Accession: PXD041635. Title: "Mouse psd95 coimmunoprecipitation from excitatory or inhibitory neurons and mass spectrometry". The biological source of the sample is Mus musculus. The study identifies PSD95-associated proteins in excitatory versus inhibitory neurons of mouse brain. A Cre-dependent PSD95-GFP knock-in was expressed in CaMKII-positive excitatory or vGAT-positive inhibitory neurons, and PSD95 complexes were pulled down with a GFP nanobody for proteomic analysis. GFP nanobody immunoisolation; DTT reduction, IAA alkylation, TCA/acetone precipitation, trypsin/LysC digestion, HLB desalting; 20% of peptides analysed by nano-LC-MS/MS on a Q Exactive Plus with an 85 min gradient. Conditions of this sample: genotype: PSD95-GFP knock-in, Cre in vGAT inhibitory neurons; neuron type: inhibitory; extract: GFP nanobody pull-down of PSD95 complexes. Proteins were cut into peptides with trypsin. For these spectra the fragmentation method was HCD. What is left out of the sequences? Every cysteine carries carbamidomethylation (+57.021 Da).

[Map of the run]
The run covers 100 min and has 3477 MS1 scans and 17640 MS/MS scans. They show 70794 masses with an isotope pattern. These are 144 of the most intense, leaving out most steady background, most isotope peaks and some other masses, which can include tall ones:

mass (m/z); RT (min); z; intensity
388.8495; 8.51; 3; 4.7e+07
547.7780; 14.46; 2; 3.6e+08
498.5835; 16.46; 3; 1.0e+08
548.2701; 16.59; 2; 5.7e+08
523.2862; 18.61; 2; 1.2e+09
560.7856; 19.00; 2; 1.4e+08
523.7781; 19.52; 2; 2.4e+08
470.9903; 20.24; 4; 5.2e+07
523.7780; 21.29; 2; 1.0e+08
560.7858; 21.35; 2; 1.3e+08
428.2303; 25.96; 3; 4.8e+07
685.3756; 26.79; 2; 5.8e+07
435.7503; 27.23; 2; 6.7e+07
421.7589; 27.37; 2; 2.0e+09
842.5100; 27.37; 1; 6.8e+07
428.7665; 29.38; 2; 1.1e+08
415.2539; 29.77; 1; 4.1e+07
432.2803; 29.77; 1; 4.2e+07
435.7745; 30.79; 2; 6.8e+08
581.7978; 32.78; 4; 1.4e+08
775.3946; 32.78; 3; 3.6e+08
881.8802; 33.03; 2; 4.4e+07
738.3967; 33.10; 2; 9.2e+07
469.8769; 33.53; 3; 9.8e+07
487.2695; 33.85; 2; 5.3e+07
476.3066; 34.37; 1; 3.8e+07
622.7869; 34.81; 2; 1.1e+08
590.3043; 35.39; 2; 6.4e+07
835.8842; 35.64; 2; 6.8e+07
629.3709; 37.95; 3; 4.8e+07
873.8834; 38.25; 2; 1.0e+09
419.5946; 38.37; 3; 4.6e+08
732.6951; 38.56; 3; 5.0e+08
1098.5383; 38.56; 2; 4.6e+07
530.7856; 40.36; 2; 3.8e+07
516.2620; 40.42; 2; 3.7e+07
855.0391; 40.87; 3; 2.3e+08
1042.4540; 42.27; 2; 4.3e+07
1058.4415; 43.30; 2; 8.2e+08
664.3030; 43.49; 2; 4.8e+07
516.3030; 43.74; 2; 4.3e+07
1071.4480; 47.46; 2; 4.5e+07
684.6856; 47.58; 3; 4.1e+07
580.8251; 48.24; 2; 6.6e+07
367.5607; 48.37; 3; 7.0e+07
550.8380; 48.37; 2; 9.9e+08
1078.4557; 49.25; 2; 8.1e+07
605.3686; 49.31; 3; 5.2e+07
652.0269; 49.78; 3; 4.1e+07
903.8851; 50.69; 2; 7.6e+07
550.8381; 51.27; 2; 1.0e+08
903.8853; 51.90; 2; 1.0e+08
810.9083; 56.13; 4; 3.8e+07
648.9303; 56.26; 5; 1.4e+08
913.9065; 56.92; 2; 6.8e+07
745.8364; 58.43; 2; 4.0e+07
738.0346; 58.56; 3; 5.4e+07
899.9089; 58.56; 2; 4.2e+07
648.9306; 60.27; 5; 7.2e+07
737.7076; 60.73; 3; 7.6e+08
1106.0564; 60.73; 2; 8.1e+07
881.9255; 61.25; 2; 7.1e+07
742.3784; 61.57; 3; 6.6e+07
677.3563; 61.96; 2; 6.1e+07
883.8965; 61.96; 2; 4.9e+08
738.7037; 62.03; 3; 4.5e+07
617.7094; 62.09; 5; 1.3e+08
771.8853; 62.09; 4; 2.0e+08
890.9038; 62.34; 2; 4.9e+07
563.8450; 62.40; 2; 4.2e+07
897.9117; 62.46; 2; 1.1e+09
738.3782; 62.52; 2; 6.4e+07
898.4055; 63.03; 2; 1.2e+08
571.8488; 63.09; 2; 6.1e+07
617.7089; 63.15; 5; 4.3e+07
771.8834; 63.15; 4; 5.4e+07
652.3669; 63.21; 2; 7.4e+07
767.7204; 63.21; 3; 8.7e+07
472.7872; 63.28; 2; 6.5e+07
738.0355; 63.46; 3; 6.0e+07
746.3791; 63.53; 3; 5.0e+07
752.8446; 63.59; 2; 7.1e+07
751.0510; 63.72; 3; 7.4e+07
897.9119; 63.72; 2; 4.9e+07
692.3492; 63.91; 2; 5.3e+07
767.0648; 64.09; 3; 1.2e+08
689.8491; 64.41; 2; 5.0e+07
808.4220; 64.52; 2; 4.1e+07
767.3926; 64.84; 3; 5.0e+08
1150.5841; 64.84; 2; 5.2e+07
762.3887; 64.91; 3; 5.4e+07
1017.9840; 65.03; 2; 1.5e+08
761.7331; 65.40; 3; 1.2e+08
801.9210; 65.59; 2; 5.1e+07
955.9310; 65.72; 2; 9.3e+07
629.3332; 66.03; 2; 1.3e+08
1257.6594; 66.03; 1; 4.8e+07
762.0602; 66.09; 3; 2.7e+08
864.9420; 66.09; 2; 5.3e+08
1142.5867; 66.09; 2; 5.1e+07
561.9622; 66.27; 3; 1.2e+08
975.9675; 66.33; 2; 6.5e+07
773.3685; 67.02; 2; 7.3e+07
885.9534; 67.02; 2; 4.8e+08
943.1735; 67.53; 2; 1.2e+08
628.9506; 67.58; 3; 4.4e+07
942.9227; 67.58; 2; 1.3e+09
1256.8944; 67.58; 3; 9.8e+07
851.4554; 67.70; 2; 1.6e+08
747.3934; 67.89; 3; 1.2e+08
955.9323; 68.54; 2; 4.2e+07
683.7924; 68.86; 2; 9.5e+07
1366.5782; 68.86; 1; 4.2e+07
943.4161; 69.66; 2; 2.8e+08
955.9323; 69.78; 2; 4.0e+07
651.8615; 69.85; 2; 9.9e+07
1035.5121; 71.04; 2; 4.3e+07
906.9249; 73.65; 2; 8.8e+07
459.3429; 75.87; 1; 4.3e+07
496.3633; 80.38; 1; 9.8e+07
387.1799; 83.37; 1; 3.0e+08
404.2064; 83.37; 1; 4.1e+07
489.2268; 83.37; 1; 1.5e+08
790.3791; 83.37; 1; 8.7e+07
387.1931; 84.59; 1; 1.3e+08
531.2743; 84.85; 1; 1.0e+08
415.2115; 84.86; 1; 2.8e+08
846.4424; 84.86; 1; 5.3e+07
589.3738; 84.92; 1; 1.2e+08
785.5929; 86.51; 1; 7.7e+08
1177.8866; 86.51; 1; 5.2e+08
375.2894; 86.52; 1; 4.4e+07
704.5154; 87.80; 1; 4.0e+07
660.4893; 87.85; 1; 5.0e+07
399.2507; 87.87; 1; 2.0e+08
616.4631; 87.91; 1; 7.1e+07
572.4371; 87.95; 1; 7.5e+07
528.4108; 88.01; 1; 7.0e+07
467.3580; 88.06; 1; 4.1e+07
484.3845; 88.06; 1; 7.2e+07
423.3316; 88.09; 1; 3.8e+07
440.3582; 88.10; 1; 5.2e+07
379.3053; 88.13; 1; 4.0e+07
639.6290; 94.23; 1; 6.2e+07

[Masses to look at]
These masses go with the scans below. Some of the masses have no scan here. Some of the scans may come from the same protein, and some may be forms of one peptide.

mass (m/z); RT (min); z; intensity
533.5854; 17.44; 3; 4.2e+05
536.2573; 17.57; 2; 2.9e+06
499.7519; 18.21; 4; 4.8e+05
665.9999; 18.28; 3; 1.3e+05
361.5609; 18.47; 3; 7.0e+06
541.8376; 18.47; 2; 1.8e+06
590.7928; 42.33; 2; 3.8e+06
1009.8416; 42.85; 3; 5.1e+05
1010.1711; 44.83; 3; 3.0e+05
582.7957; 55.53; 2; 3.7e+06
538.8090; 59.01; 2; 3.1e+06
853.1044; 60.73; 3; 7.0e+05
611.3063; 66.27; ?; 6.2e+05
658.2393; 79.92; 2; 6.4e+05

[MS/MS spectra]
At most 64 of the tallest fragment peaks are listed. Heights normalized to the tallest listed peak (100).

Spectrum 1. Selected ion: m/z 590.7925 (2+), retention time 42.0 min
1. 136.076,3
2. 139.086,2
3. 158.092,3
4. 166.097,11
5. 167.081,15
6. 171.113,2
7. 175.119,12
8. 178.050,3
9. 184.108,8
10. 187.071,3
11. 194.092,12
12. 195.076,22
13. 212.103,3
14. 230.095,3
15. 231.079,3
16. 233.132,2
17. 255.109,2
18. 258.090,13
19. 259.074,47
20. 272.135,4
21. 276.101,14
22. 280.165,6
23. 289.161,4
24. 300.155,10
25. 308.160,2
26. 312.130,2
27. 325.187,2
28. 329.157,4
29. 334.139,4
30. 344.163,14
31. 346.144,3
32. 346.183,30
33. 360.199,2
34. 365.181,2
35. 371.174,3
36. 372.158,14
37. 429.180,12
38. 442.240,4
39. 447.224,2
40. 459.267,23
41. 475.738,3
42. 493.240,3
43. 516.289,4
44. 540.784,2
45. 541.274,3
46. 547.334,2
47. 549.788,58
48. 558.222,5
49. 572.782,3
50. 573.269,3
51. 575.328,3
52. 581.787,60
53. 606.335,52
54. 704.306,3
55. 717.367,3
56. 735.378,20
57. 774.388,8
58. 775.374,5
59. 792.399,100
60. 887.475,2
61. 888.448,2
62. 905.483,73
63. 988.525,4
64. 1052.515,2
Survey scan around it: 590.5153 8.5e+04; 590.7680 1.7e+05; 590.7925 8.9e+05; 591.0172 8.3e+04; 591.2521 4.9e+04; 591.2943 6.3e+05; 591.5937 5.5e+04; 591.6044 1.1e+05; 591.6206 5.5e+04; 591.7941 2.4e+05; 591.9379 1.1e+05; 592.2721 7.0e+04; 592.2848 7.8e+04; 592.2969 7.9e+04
Proposed sequence: QM(ox)IGEFLGNR (0.99)
Peaks accounted for: y1 (175.119), y2 (289.161), y3 (346.183), y4 (459.267), y5 (606.335), y6 (735.378), y7 (792.399), y8 (905.483), y9 (1052.515), b2 (276.101), y1-NH3 (158.092), y2-NH3 (272.135), y3-NH3 (329.157), y4-NH3 (442.240), y6-H2O (717.367), y7-H2O (774.388), y7-NH3 (775.374), y8-H2O (887.475), y9-CH4SO (988.525), b2-CH4SO (212.103), b2-H2O (258.090), b2-NH3 (259.074), b3-CH4SO (325.187), b3-H2O (371.174), b3-NH3 (372.158), b4-NH3 (429.180), b5-NH3 (558.222), b6-H2O (704.306), parent-H2O^2 (581.787), internal IG (171.113), internal GE (187.071), internal IGE (300.155), internal GEF (334.139), internal IGEF (447.224)

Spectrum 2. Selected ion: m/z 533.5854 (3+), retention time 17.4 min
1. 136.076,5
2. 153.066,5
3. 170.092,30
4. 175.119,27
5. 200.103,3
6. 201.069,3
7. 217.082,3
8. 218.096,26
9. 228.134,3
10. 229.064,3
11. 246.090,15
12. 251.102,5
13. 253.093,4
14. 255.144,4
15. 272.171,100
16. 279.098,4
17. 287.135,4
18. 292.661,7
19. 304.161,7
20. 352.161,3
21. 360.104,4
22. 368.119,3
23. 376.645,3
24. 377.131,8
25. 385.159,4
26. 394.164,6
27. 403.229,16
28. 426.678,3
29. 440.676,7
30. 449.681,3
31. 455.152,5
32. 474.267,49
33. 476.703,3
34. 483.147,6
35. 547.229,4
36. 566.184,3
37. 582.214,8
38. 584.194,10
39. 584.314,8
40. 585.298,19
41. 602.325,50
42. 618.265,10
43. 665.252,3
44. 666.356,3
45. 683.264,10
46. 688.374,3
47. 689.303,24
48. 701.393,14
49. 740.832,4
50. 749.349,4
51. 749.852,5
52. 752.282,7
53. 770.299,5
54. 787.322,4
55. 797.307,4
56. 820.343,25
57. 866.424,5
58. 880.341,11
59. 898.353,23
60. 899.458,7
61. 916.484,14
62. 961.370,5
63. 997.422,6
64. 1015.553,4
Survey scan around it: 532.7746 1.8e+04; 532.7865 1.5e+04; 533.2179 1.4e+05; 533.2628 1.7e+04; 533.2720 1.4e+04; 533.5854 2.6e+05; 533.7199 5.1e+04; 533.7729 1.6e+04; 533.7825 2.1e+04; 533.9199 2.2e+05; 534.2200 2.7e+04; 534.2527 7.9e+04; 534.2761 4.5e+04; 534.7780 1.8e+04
Proposed sequence: TN(deam)DDHVSQVQAVER (0.99)
Peaks accounted for: y1 (175.119), y2 (304.161), y3 (403.229), y4 (474.267), y5 (602.325), y6 (701.393), y8 (916.484), y9 (1015.553), y13^2 (749.349), b2 (217.082), b5 (584.194), b6 (683.264), b7 (770.299), b8 (898.353), b8^2 (449.681), b9 (997.422), y2-NH3 (287.135), y5-H2O (584.314), y5-NH3 (585.298), y5-H2O^2 (292.661), y8-NH3 (899.458), y13-NH3^2 (740.832), b5-H2O (566.184), b6-H2O (665.252), b7-H2O (752.282), b7-H2O^2 (376.645), b8-H2O (880.341), b8-H2O^2 (440.676), internal QA (200.103), internal QV (228.134), internal DH (253.093), internal DHV (352.161), internal DDH (368.119), internal N(deam)DDH (483.147), y13^2 iso1 (749.852)

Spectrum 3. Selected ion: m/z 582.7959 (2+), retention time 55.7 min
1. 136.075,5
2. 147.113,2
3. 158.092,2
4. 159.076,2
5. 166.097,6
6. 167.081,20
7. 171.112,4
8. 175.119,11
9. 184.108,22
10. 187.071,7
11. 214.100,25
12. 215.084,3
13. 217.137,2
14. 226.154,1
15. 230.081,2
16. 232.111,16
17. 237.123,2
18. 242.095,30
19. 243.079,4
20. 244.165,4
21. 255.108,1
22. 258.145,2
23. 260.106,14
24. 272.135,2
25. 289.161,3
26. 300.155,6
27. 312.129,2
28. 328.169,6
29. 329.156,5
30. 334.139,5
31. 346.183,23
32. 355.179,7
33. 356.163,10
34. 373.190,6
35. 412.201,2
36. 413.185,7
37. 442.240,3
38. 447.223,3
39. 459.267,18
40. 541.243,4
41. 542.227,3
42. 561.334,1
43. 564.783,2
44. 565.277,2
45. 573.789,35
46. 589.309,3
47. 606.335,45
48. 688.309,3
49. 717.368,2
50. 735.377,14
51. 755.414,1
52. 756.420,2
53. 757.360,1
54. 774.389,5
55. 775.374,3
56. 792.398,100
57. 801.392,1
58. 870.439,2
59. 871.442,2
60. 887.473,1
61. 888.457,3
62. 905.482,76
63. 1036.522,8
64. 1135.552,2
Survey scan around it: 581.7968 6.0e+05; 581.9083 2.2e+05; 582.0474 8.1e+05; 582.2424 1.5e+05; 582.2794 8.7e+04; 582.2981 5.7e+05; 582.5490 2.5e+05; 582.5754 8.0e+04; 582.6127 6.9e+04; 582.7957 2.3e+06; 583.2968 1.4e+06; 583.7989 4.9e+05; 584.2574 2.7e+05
Compared with scan 1, the neutral mass is about 15.99 Da lighter. Recurring here: scan 1's y1, y2, y3, y4, y5, y6, y7 and y8. Moved by the same mass: scan 1's b2 to 260.106, y9 to 1036.522.
Proposed sequence: QMIGEFLGNR (0.99)
Peaks accounted for: y1 (175.119), y2 (289.161), y3 (346.183), y4 (459.267), y5 (606.335), y6 (735.377), y7 (792.398), y8 (905.482), y9 (1036.522), b2 (260.106), b3 (373.190), y1-NH3 (158.092), y2-NH3 (272.135), y3-NH3 (329.156), y4-NH3 (442.240), y5-NH3 (589.309), y6-H2O (717.368), y7-H2O (774.389), y7-NH3 (775.374), y8-H2O (887.473), y8-NH3 (888.457), b2-H2O (242.095), b2-NH3 (243.079), b3-H2O (355.179), b3-NH3 (356.163), b4-H2O (412.201), b4-NH3 (413.185), b5-H2O (541.243), b5-NH3 (542.227), b6-H2O (688.309), b7-H2O (801.392), a2 (232.111), parent-H2O^2 (573.789), internal GE-CO (159.076), internal IG (171.112), internal GE (187.071), internal IGE (300.155), internal GEF (334.139), internal IGEF (447.223)

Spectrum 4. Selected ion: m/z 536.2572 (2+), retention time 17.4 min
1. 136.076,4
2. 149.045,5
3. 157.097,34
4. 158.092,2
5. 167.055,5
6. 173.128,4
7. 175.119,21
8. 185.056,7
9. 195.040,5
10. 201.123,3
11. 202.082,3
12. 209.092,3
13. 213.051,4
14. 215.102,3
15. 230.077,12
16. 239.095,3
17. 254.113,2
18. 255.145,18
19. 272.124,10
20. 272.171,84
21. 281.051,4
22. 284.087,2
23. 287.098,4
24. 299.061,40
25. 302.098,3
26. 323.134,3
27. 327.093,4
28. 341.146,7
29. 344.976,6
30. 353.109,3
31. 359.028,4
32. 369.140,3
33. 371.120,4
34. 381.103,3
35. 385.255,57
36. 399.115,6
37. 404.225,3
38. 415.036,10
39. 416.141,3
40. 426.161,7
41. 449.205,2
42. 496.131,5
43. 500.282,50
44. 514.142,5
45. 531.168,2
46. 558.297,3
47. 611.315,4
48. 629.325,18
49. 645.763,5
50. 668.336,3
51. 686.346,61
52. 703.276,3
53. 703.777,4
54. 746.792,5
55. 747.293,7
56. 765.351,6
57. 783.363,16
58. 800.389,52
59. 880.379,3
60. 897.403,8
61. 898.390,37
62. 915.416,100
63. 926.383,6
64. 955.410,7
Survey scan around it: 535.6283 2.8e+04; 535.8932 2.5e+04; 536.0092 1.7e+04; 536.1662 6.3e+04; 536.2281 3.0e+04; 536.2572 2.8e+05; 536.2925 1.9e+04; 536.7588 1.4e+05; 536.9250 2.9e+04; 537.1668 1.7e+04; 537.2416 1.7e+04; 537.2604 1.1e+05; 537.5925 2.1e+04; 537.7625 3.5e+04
Proposed sequence: GVDNGEDIPR (0.99)
Peaks accounted for: y1 (175.119), y2 (272.171), y3 (385.255), y4 (500.282), y5 (629.325), y6 (686.346), y7 (800.389), y8 (915.416), b2 (157.097), b3 (272.124), y1-NH3 (158.092), y2-NH3 (255.145), y5-H2O (611.315), y6-H2O (668.336), y7-NH3 (783.363), y8-NH3 (898.390), y8-H2O^2 (449.205), b3-H2O (254.113), b4-NH3 (369.140), b5-NH3 (426.161), internal DN-CO (202.082), internal VD (215.102), internal DN (230.077), internal GED-H2O (284.087), internal DNG (287.098), internal GED (302.098), internal DNGE (416.141)

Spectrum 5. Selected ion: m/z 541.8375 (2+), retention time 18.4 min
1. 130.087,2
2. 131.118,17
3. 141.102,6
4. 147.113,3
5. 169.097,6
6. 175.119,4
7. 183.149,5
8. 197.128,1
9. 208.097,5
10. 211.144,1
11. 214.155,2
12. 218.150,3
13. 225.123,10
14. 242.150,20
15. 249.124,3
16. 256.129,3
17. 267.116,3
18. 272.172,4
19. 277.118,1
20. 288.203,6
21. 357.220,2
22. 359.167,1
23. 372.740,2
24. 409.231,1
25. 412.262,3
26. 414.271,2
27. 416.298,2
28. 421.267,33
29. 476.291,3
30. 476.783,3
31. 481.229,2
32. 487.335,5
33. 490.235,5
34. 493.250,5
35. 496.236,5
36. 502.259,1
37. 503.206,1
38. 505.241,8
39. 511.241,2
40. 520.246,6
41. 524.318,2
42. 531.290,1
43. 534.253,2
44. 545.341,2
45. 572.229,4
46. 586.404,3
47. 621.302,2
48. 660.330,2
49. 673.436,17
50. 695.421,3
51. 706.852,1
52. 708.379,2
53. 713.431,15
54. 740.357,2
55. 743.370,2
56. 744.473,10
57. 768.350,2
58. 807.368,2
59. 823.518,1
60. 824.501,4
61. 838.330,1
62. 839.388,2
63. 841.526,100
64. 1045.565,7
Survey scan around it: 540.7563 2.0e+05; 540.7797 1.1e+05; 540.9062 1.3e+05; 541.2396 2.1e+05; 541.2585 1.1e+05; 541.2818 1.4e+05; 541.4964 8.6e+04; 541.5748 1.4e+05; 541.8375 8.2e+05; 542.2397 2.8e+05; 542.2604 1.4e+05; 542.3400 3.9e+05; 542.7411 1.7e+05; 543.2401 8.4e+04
Proposed sequence: LQPASVALRK (0.99)
Peaks accounted for: y1 (147.113), y3 (416.298), y4 (487.335), y5 (586.404), y6 (673.436), y7 (744.473), y7^2 (372.740), y8 (841.526), y8^2 (421.267), b2 (242.150), y1-NH3 (130.087), y8-H2O (823.518), y8-NH3 (824.501), y8-H2O^2 (412.262), y9-H2O^2 (476.291), y9-NH3^2 (476.783), b2-NH3 (225.123), a2 (214.155), internal PA-CO (141.102), internal PA (169.097), internal PAS (256.129)

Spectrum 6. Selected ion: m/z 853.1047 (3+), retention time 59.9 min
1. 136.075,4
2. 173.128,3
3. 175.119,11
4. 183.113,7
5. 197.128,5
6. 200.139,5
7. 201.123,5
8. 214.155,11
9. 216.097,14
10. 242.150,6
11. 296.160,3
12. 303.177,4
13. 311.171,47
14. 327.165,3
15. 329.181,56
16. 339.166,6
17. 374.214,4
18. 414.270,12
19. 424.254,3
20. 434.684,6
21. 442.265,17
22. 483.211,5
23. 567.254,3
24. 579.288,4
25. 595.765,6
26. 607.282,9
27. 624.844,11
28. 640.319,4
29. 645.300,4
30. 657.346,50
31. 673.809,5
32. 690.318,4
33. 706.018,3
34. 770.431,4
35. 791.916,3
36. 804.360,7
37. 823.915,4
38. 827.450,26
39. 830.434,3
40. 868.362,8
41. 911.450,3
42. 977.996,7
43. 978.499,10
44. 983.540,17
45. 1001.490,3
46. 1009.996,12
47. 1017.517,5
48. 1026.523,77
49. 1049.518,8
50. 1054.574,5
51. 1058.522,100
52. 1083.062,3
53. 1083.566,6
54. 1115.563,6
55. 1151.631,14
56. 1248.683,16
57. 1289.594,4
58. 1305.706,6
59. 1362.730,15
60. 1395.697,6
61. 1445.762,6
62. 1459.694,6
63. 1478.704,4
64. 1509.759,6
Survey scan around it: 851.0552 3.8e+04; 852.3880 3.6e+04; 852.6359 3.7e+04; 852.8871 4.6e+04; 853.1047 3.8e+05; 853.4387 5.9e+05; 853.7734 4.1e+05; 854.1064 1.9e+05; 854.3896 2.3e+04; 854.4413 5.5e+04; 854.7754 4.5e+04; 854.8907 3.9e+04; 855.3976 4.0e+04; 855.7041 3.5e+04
Proposed sequence: LSQLPPTSSHM(ox)GGPPAGVGLPWAQR (0.99)
Peaks accounted for: y1 (175.119), y2 (303.177), y3 (374.214), y5 (657.346), y6 (770.431), y7 (827.450), y9 (983.540), y10 (1054.574), y11 (1151.631), y12 (1248.683), y12^2 (624.844), y13 (1305.706), y14 (1362.730), y15 (1509.759), y16^2 (823.915), y20^2 (1009.996), y21^2 (1058.522), b2 (201.123), b3 (329.181), b4 (442.265), y5-NH3 (640.319), y15-CH4SO (1445.762), y16-CH4SO^2 (791.916), y20-CH4SO^2 (977.996), y20-NH3^2 (1001.490), y21-CH4SO^2 (1026.523), y21-H2O^2 (1049.518), b2-H2O (183.113), b3-H2O (311.171), b4-H2O (424.254), a2 (173.128), a4 (414.270), internal QL-CO (214.155), internal SQ (216.097), internal QL (242.150), internal PPT (296.160), internal PPTSSH (607.282), y20-CH4SO^2 iso1 (978.499)

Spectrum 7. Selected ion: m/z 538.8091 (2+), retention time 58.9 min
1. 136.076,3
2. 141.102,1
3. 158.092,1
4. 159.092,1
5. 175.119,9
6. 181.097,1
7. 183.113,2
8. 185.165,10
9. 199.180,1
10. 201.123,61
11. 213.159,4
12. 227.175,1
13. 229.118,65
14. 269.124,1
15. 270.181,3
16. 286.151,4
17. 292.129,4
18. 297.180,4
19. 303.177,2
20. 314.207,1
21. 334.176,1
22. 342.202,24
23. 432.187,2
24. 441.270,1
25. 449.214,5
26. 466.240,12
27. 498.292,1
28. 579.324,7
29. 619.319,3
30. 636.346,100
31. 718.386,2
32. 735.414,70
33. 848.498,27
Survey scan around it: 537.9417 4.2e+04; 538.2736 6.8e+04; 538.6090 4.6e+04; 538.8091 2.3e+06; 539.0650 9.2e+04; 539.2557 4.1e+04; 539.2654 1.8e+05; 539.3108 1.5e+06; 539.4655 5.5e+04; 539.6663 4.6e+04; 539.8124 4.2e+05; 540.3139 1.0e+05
Proposed sequence: DLLVGIYQR (0.99)
Peaks accounted for: y1 (175.119), y2 (303.177), y3 (466.240), y4 (579.324), y5 (636.346), y6 (735.414), y7 (848.498), b2 (229.118), b3 (342.202), b4 (441.270), b5 (498.292), y1-NH3 (158.092), y2-NH3 (286.151), y3-NH3 (449.214), y5-NH3 (619.319), y6-NH3 (718.386), a2 (201.123), a3 (314.207), internal LV-CO (185.165), internal LL-CO (199.180), internal LV (213.159), internal LL (227.175), internal LVG (270.181), internal YQ (292.129), internal GIY (334.176), Imm-Y (136.076)

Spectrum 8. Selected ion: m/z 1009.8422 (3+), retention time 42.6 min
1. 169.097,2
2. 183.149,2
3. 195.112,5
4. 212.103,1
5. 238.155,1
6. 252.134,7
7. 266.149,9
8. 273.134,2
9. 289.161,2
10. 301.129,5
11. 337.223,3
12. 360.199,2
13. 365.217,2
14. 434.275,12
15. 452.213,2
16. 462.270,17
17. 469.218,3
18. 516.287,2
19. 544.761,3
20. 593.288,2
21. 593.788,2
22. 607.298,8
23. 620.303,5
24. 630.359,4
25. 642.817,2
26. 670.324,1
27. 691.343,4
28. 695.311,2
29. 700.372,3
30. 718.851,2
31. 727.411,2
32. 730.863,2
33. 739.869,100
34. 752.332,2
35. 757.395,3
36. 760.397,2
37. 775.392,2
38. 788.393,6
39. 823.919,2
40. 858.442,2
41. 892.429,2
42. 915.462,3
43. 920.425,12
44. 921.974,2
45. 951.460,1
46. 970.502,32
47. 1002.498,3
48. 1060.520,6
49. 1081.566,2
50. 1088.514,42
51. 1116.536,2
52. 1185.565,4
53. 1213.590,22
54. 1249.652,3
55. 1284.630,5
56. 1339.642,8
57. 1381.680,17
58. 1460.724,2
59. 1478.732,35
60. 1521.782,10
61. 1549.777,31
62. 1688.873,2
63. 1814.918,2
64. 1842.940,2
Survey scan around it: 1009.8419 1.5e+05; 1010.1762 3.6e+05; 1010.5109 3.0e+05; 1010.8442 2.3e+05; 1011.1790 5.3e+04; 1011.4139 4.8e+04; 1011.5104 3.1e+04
Proposed sequence: HYPAPEGPAPAPPGPLPPAPNSGTGPSGVAGGR (0.99)
Peaks accounted for: y3 (289.161), y4 (360.199), y6 (516.287), y8 (700.372), y9 (757.395), y10 (858.442), y11 (915.462), y12 (1002.498), y13 (1116.536), y14 (1213.590), y14^2 (607.298), y15 (1284.630), y15^2 (642.817), y16 (1381.680), y16^2 (691.343), y17 (1478.732), y17^2 (739.869), y19 (1688.873), y21 (1842.940), y21^2 (921.974), y22^2 (970.502), b2 (301.129), b4 (469.218), b6 (695.311), b7 (752.332), b9 (920.425), b11 (1088.514), b11^2 (544.761), b12 (1185.565), b12^2 (593.288), b14 (1339.642), b14^2 (670.324), b15^2 (718.851), b16 (1549.777), b16^2 (775.392), b17^2 (823.919), b19 (1814.918), y17-H2O (1460.724), y17-H2O^2 (730.863), a2 (273.134), a9 (892.429), a11 (1060.520), a16 (1521.782), internal PA (169.097), internal PP (195.112), internal PN (212.103), internal PPG (252.134), internal PAP (266.149), internal PGPL (365.217), internal PAPEG (452.213), internal PPGPL (462.270), b12^2 iso1 (593.788)

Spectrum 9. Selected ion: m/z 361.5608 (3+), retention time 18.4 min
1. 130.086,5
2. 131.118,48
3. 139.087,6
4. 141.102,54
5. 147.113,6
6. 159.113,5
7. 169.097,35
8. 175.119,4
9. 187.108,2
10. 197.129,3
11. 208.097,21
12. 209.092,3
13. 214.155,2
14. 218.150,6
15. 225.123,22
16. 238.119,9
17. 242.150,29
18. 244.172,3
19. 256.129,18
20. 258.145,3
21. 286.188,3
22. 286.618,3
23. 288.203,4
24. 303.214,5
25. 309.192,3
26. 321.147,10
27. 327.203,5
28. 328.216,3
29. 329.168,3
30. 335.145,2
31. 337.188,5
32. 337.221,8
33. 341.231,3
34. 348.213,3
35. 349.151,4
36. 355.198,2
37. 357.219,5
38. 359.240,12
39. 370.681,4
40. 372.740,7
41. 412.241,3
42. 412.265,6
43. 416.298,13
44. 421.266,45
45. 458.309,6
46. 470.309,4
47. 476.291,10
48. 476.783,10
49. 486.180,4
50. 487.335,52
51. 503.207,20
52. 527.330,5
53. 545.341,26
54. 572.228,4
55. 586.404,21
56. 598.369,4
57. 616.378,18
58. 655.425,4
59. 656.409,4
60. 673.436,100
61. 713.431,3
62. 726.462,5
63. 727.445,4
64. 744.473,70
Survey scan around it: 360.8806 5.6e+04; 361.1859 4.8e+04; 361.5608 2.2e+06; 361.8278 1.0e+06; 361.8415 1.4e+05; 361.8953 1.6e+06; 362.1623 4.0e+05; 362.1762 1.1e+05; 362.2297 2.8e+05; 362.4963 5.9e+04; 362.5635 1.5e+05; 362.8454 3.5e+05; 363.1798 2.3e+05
Same neutral mass as scan 5, at another charge and at about the same time. Shared peaks include scan 5's y1, y3, y4, y5, y6, y7, y7^2 and y8^2.
Proposed sequence: LQPASVALRK (0.99)
Peaks accounted for: y1 (147.113), y2 (303.214), y3 (416.298), y4 (487.335), y4^2 (244.172), y5 (586.404), y6 (673.436), y6^2 (337.221), y7 (744.473), y7^2 (372.740), y8^2 (421.266), b2 (242.150), y1-NH3 (130.086), y2-NH3 (286.188), y4-NH3 (470.309), y6-H2O (655.425), y6-NH3 (656.409), y6-H2O^2 (328.216), y7-H2O (726.462), y7-NH3 (727.445), y8-H2O^2 (412.265), y9-H2O^2 (476.291), y9-NH3^2 (476.783), b2-NH3 (225.123), a2 (214.155), internal PA-CO (141.102), internal SV-CO (159.113), internal PA (169.097), internal SV (187.108), internal PAS-H2O (238.119), internal PAS (256.129), internal ASV (258.145), internal ALR (341.231), internal PASV (355.198)

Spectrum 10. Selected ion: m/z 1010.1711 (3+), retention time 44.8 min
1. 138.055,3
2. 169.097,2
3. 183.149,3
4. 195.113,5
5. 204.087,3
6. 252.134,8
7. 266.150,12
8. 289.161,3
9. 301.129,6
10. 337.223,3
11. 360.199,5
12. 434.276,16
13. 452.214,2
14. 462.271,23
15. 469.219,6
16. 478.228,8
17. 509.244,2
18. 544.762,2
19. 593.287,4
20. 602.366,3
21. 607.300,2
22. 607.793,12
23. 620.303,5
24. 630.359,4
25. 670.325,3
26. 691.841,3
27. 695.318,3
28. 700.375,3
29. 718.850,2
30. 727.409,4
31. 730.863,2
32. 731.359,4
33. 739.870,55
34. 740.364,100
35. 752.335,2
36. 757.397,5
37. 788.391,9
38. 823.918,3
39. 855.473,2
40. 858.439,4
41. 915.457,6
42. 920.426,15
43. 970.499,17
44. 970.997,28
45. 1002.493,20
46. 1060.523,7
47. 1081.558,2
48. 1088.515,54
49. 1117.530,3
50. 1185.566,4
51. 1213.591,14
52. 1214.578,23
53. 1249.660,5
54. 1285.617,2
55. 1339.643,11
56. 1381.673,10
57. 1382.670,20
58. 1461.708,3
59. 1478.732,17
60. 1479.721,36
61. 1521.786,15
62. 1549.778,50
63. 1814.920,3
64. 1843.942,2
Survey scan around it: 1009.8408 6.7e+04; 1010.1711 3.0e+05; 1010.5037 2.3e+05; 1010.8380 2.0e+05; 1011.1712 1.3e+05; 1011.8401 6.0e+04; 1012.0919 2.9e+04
Relative to scan 8, this peptide measures about 0.99 Da heavier. The peaks in common include scan 8's b19, y3, y4, y8, y9, y10, y11 and y12. Moved by the same mass, divided by the ion's charge: scan 8's y13 to 1117.530, y14 to 1214.578, y14^2 to 607.793, y15 to 1285.617, y16 to 1382.670.
Proposed sequence: HYPAPEGPAPAPPGPLPPAPN(deam)SGTGPSGVAGGR (0.99)
Peaks accounted for: y3 (289.161), y4 (360.199), y8 (700.375), y9 (757.397), y10 (858.439), y11 (915.457), y12 (1002.493), y13 (1117.530), y14 (1214.578), y14^2 (607.793), y15 (1285.617), y16 (1382.670), y16^2 (691.841), y17 (1479.721), y17^2 (740.364), y21 (1843.942), y22^2 (970.997), b2 (301.129), b4 (469.219), b6 (695.318), b7 (752.335), b9 (920.426), b10^2 (509.244), b11 (1088.515), b11^2 (544.762), b12 (1185.566), b12^2 (593.287), b14 (1339.643), b14^2 (670.325), b15^2 (718.850), b16 (1549.778), b17^2 (823.918), b19 (1814.920), b26^2 (1213.591), y17-H2O (1461.708), y17-H2O^2 (731.359), y18-NH3^2 (788.391), y25-H2O^2 (1081.558), a11 (1060.523), a16 (1521.786), internal PA (169.097), internal PP (195.113), internal PPG (252.134), internal PAP (266.150), internal PAPEG (452.214), internal PPGPL (462.271), internal PPAPN(deam) (478.228)

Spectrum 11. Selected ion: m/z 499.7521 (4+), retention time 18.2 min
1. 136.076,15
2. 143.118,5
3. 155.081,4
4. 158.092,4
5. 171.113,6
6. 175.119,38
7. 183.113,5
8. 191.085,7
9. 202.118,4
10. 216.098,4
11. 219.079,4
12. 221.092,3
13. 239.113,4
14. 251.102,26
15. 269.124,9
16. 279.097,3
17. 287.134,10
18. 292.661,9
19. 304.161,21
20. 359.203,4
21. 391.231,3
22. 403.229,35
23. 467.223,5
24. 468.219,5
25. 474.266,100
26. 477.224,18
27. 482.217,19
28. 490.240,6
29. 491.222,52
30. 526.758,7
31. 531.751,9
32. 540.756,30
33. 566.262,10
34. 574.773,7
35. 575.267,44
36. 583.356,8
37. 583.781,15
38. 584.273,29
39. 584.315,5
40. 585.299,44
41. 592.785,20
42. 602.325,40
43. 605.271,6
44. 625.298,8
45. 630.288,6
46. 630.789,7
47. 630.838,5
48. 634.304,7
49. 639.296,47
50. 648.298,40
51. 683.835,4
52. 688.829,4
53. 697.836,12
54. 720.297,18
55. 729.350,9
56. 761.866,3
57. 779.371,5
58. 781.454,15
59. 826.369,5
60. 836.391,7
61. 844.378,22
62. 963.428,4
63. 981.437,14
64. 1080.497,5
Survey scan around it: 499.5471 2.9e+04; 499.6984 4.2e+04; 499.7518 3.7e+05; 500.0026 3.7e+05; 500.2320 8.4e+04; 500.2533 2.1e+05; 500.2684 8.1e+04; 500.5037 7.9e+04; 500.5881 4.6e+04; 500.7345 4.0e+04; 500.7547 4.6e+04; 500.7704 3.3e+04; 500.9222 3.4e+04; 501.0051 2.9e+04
Relative to scan 2, the neutral mass is about 397.24 Da heavier. Shared peaks include scan 2's y1, y2, y3, y4 and y5. Shifted by that mass, divided by the ion's charge: scan 2's b5 to 981.437 (b8 here), b6 to 1080.497 (b9 here), b8^2 to 648.298 (b11^2 here).
Proposed sequence: ELRTNDDHVSQVQAVER (0.99)
Peaks accounted for: y1 (175.119), y2 (304.161), y3 (403.229), y3^2 (202.118), y4 (474.266), y5 (602.325), b6 (729.350), b7 (844.378), b8 (981.437), b8^2 (491.222), b9 (1080.497), b9^2 (540.756), b10^2 (584.273), b11^2 (648.298), b12^2 (697.836), b13^2 (761.866), y1-NH3 (158.092), y2-NH3 (287.134), y5-H2O (584.315), y5-H2O^2 (292.661), b7-H2O (826.369), b8-H2O (963.428), b8-H2O^2 (482.217), b9-H2O^2 (531.751), b10-H2O^2 (575.267), b11-H2O^2 (639.296), b12-H2O^2 (688.829), internal AV-CO (143.118), internal AV (171.113), internal TN (216.098)

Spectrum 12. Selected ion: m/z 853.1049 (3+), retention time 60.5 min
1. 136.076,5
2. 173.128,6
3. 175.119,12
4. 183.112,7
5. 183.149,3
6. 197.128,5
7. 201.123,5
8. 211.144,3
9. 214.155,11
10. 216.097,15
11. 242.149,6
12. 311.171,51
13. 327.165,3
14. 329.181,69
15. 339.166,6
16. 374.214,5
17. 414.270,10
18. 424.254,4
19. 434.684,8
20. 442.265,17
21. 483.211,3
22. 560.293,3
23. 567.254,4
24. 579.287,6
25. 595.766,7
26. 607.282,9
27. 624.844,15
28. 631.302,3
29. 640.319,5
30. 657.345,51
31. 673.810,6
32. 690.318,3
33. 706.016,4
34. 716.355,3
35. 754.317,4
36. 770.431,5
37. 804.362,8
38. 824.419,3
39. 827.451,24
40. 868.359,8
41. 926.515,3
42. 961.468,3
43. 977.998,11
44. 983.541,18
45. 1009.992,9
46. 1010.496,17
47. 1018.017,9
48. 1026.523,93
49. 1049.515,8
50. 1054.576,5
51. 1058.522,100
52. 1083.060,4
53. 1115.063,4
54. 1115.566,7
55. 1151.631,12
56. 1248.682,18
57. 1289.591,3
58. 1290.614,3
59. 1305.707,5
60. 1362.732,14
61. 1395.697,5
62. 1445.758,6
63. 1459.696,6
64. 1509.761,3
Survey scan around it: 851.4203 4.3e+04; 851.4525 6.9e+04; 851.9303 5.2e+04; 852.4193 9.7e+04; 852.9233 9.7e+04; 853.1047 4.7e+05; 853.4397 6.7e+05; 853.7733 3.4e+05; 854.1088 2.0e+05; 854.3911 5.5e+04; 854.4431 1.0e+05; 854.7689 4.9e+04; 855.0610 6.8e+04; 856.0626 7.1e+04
The same precursor as scan 6. Shared peaks include that scan's y11, y12, y12^2, y13, y14, y15, y20^2 and y21^2.
Proposed sequence: LSQLPPTSSHM(ox)GGPPAGVGLPWAQR (0.99)
Peaks accounted for: y1 (175.119), y3 (374.214), y4 (560.293), y5 (657.345), y6 (770.431), y7 (827.451), y8 (926.515), y9 (983.541), y10 (1054.576), y11 (1151.631), y12 (1248.682), y12^2 (624.844), y13 (1305.707), y14 (1362.732), y15 (1509.761), y19^2 (961.468), y20^2 (1009.992), y21^2 (1058.522), y22^2 (1115.063), b2 (201.123), b3 (329.181), b4 (442.265), y5-NH3 (640.319), y15-CH4SO (1445.758), y20-CH4SO^2 (977.998), y21-CH4SO^2 (1026.523), y21-H2O^2 (1049.515), y22-CH4SO^2 (1083.060), b2-H2O (183.112), b3-H2O (311.171), b4-H2O (424.254), a2 (173.128), a4 (414.270), internal LP-CO (183.149), internal LP (211.144), internal QL-CO (214.155), internal SQ (216.097), internal QL (242.149), internal PPTSSH (607.282), y20^2 iso1 (1010.496), y22^2 iso1 (1115.566)

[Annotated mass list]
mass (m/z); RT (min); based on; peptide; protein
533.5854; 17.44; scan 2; TN(deam)DDHVSQVQAVER; Iqsec2
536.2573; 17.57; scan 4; GVDNGEDIPR; Iqsec2
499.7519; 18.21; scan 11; ELRTNDDHVSQVQAVER; Iqsec2
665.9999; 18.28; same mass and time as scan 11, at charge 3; ELRTNDDHVSQVQAVER; Iqsec2
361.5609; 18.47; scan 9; LQPASVALRK; Iqsec2
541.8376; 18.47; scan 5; LQPASVALRK; Iqsec2
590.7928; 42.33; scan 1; QM(ox)IGEFLGNR; Iqsec2 (or a close relative)
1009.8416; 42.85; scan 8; HYPAPEGPAPAPPGPLPPAPNSGTGPSGVAGGR; Iqsec2
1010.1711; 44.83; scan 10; HYPAPEGPAPAPPGPLPPAPN(deam)SGTGPSGVAGGR; Iqsec2
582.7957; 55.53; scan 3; QMIGEFLGNR; Iqsec2 (or a close relative)
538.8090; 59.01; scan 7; DLLVGIYQR; Iqsec2
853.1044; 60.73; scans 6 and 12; LSQLPPTSSHM(ox)GGPPAGVGLPWAQR; Iqsec2
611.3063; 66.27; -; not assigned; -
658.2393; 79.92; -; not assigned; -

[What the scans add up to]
- Scans 1, 2, 3, 4, 5, 6, 7, 8, 9, 10, 11 and 12: 8 peptides of IQ motif and SEC7 domain-containing protein 2 (Iqsec2, Q5DU25). These scans cover residues 261-285, 288-297, 637-669, 791-800, 907-925 and 930-946 of its 1478 residues. 1 of the peptides could also come from a close relative.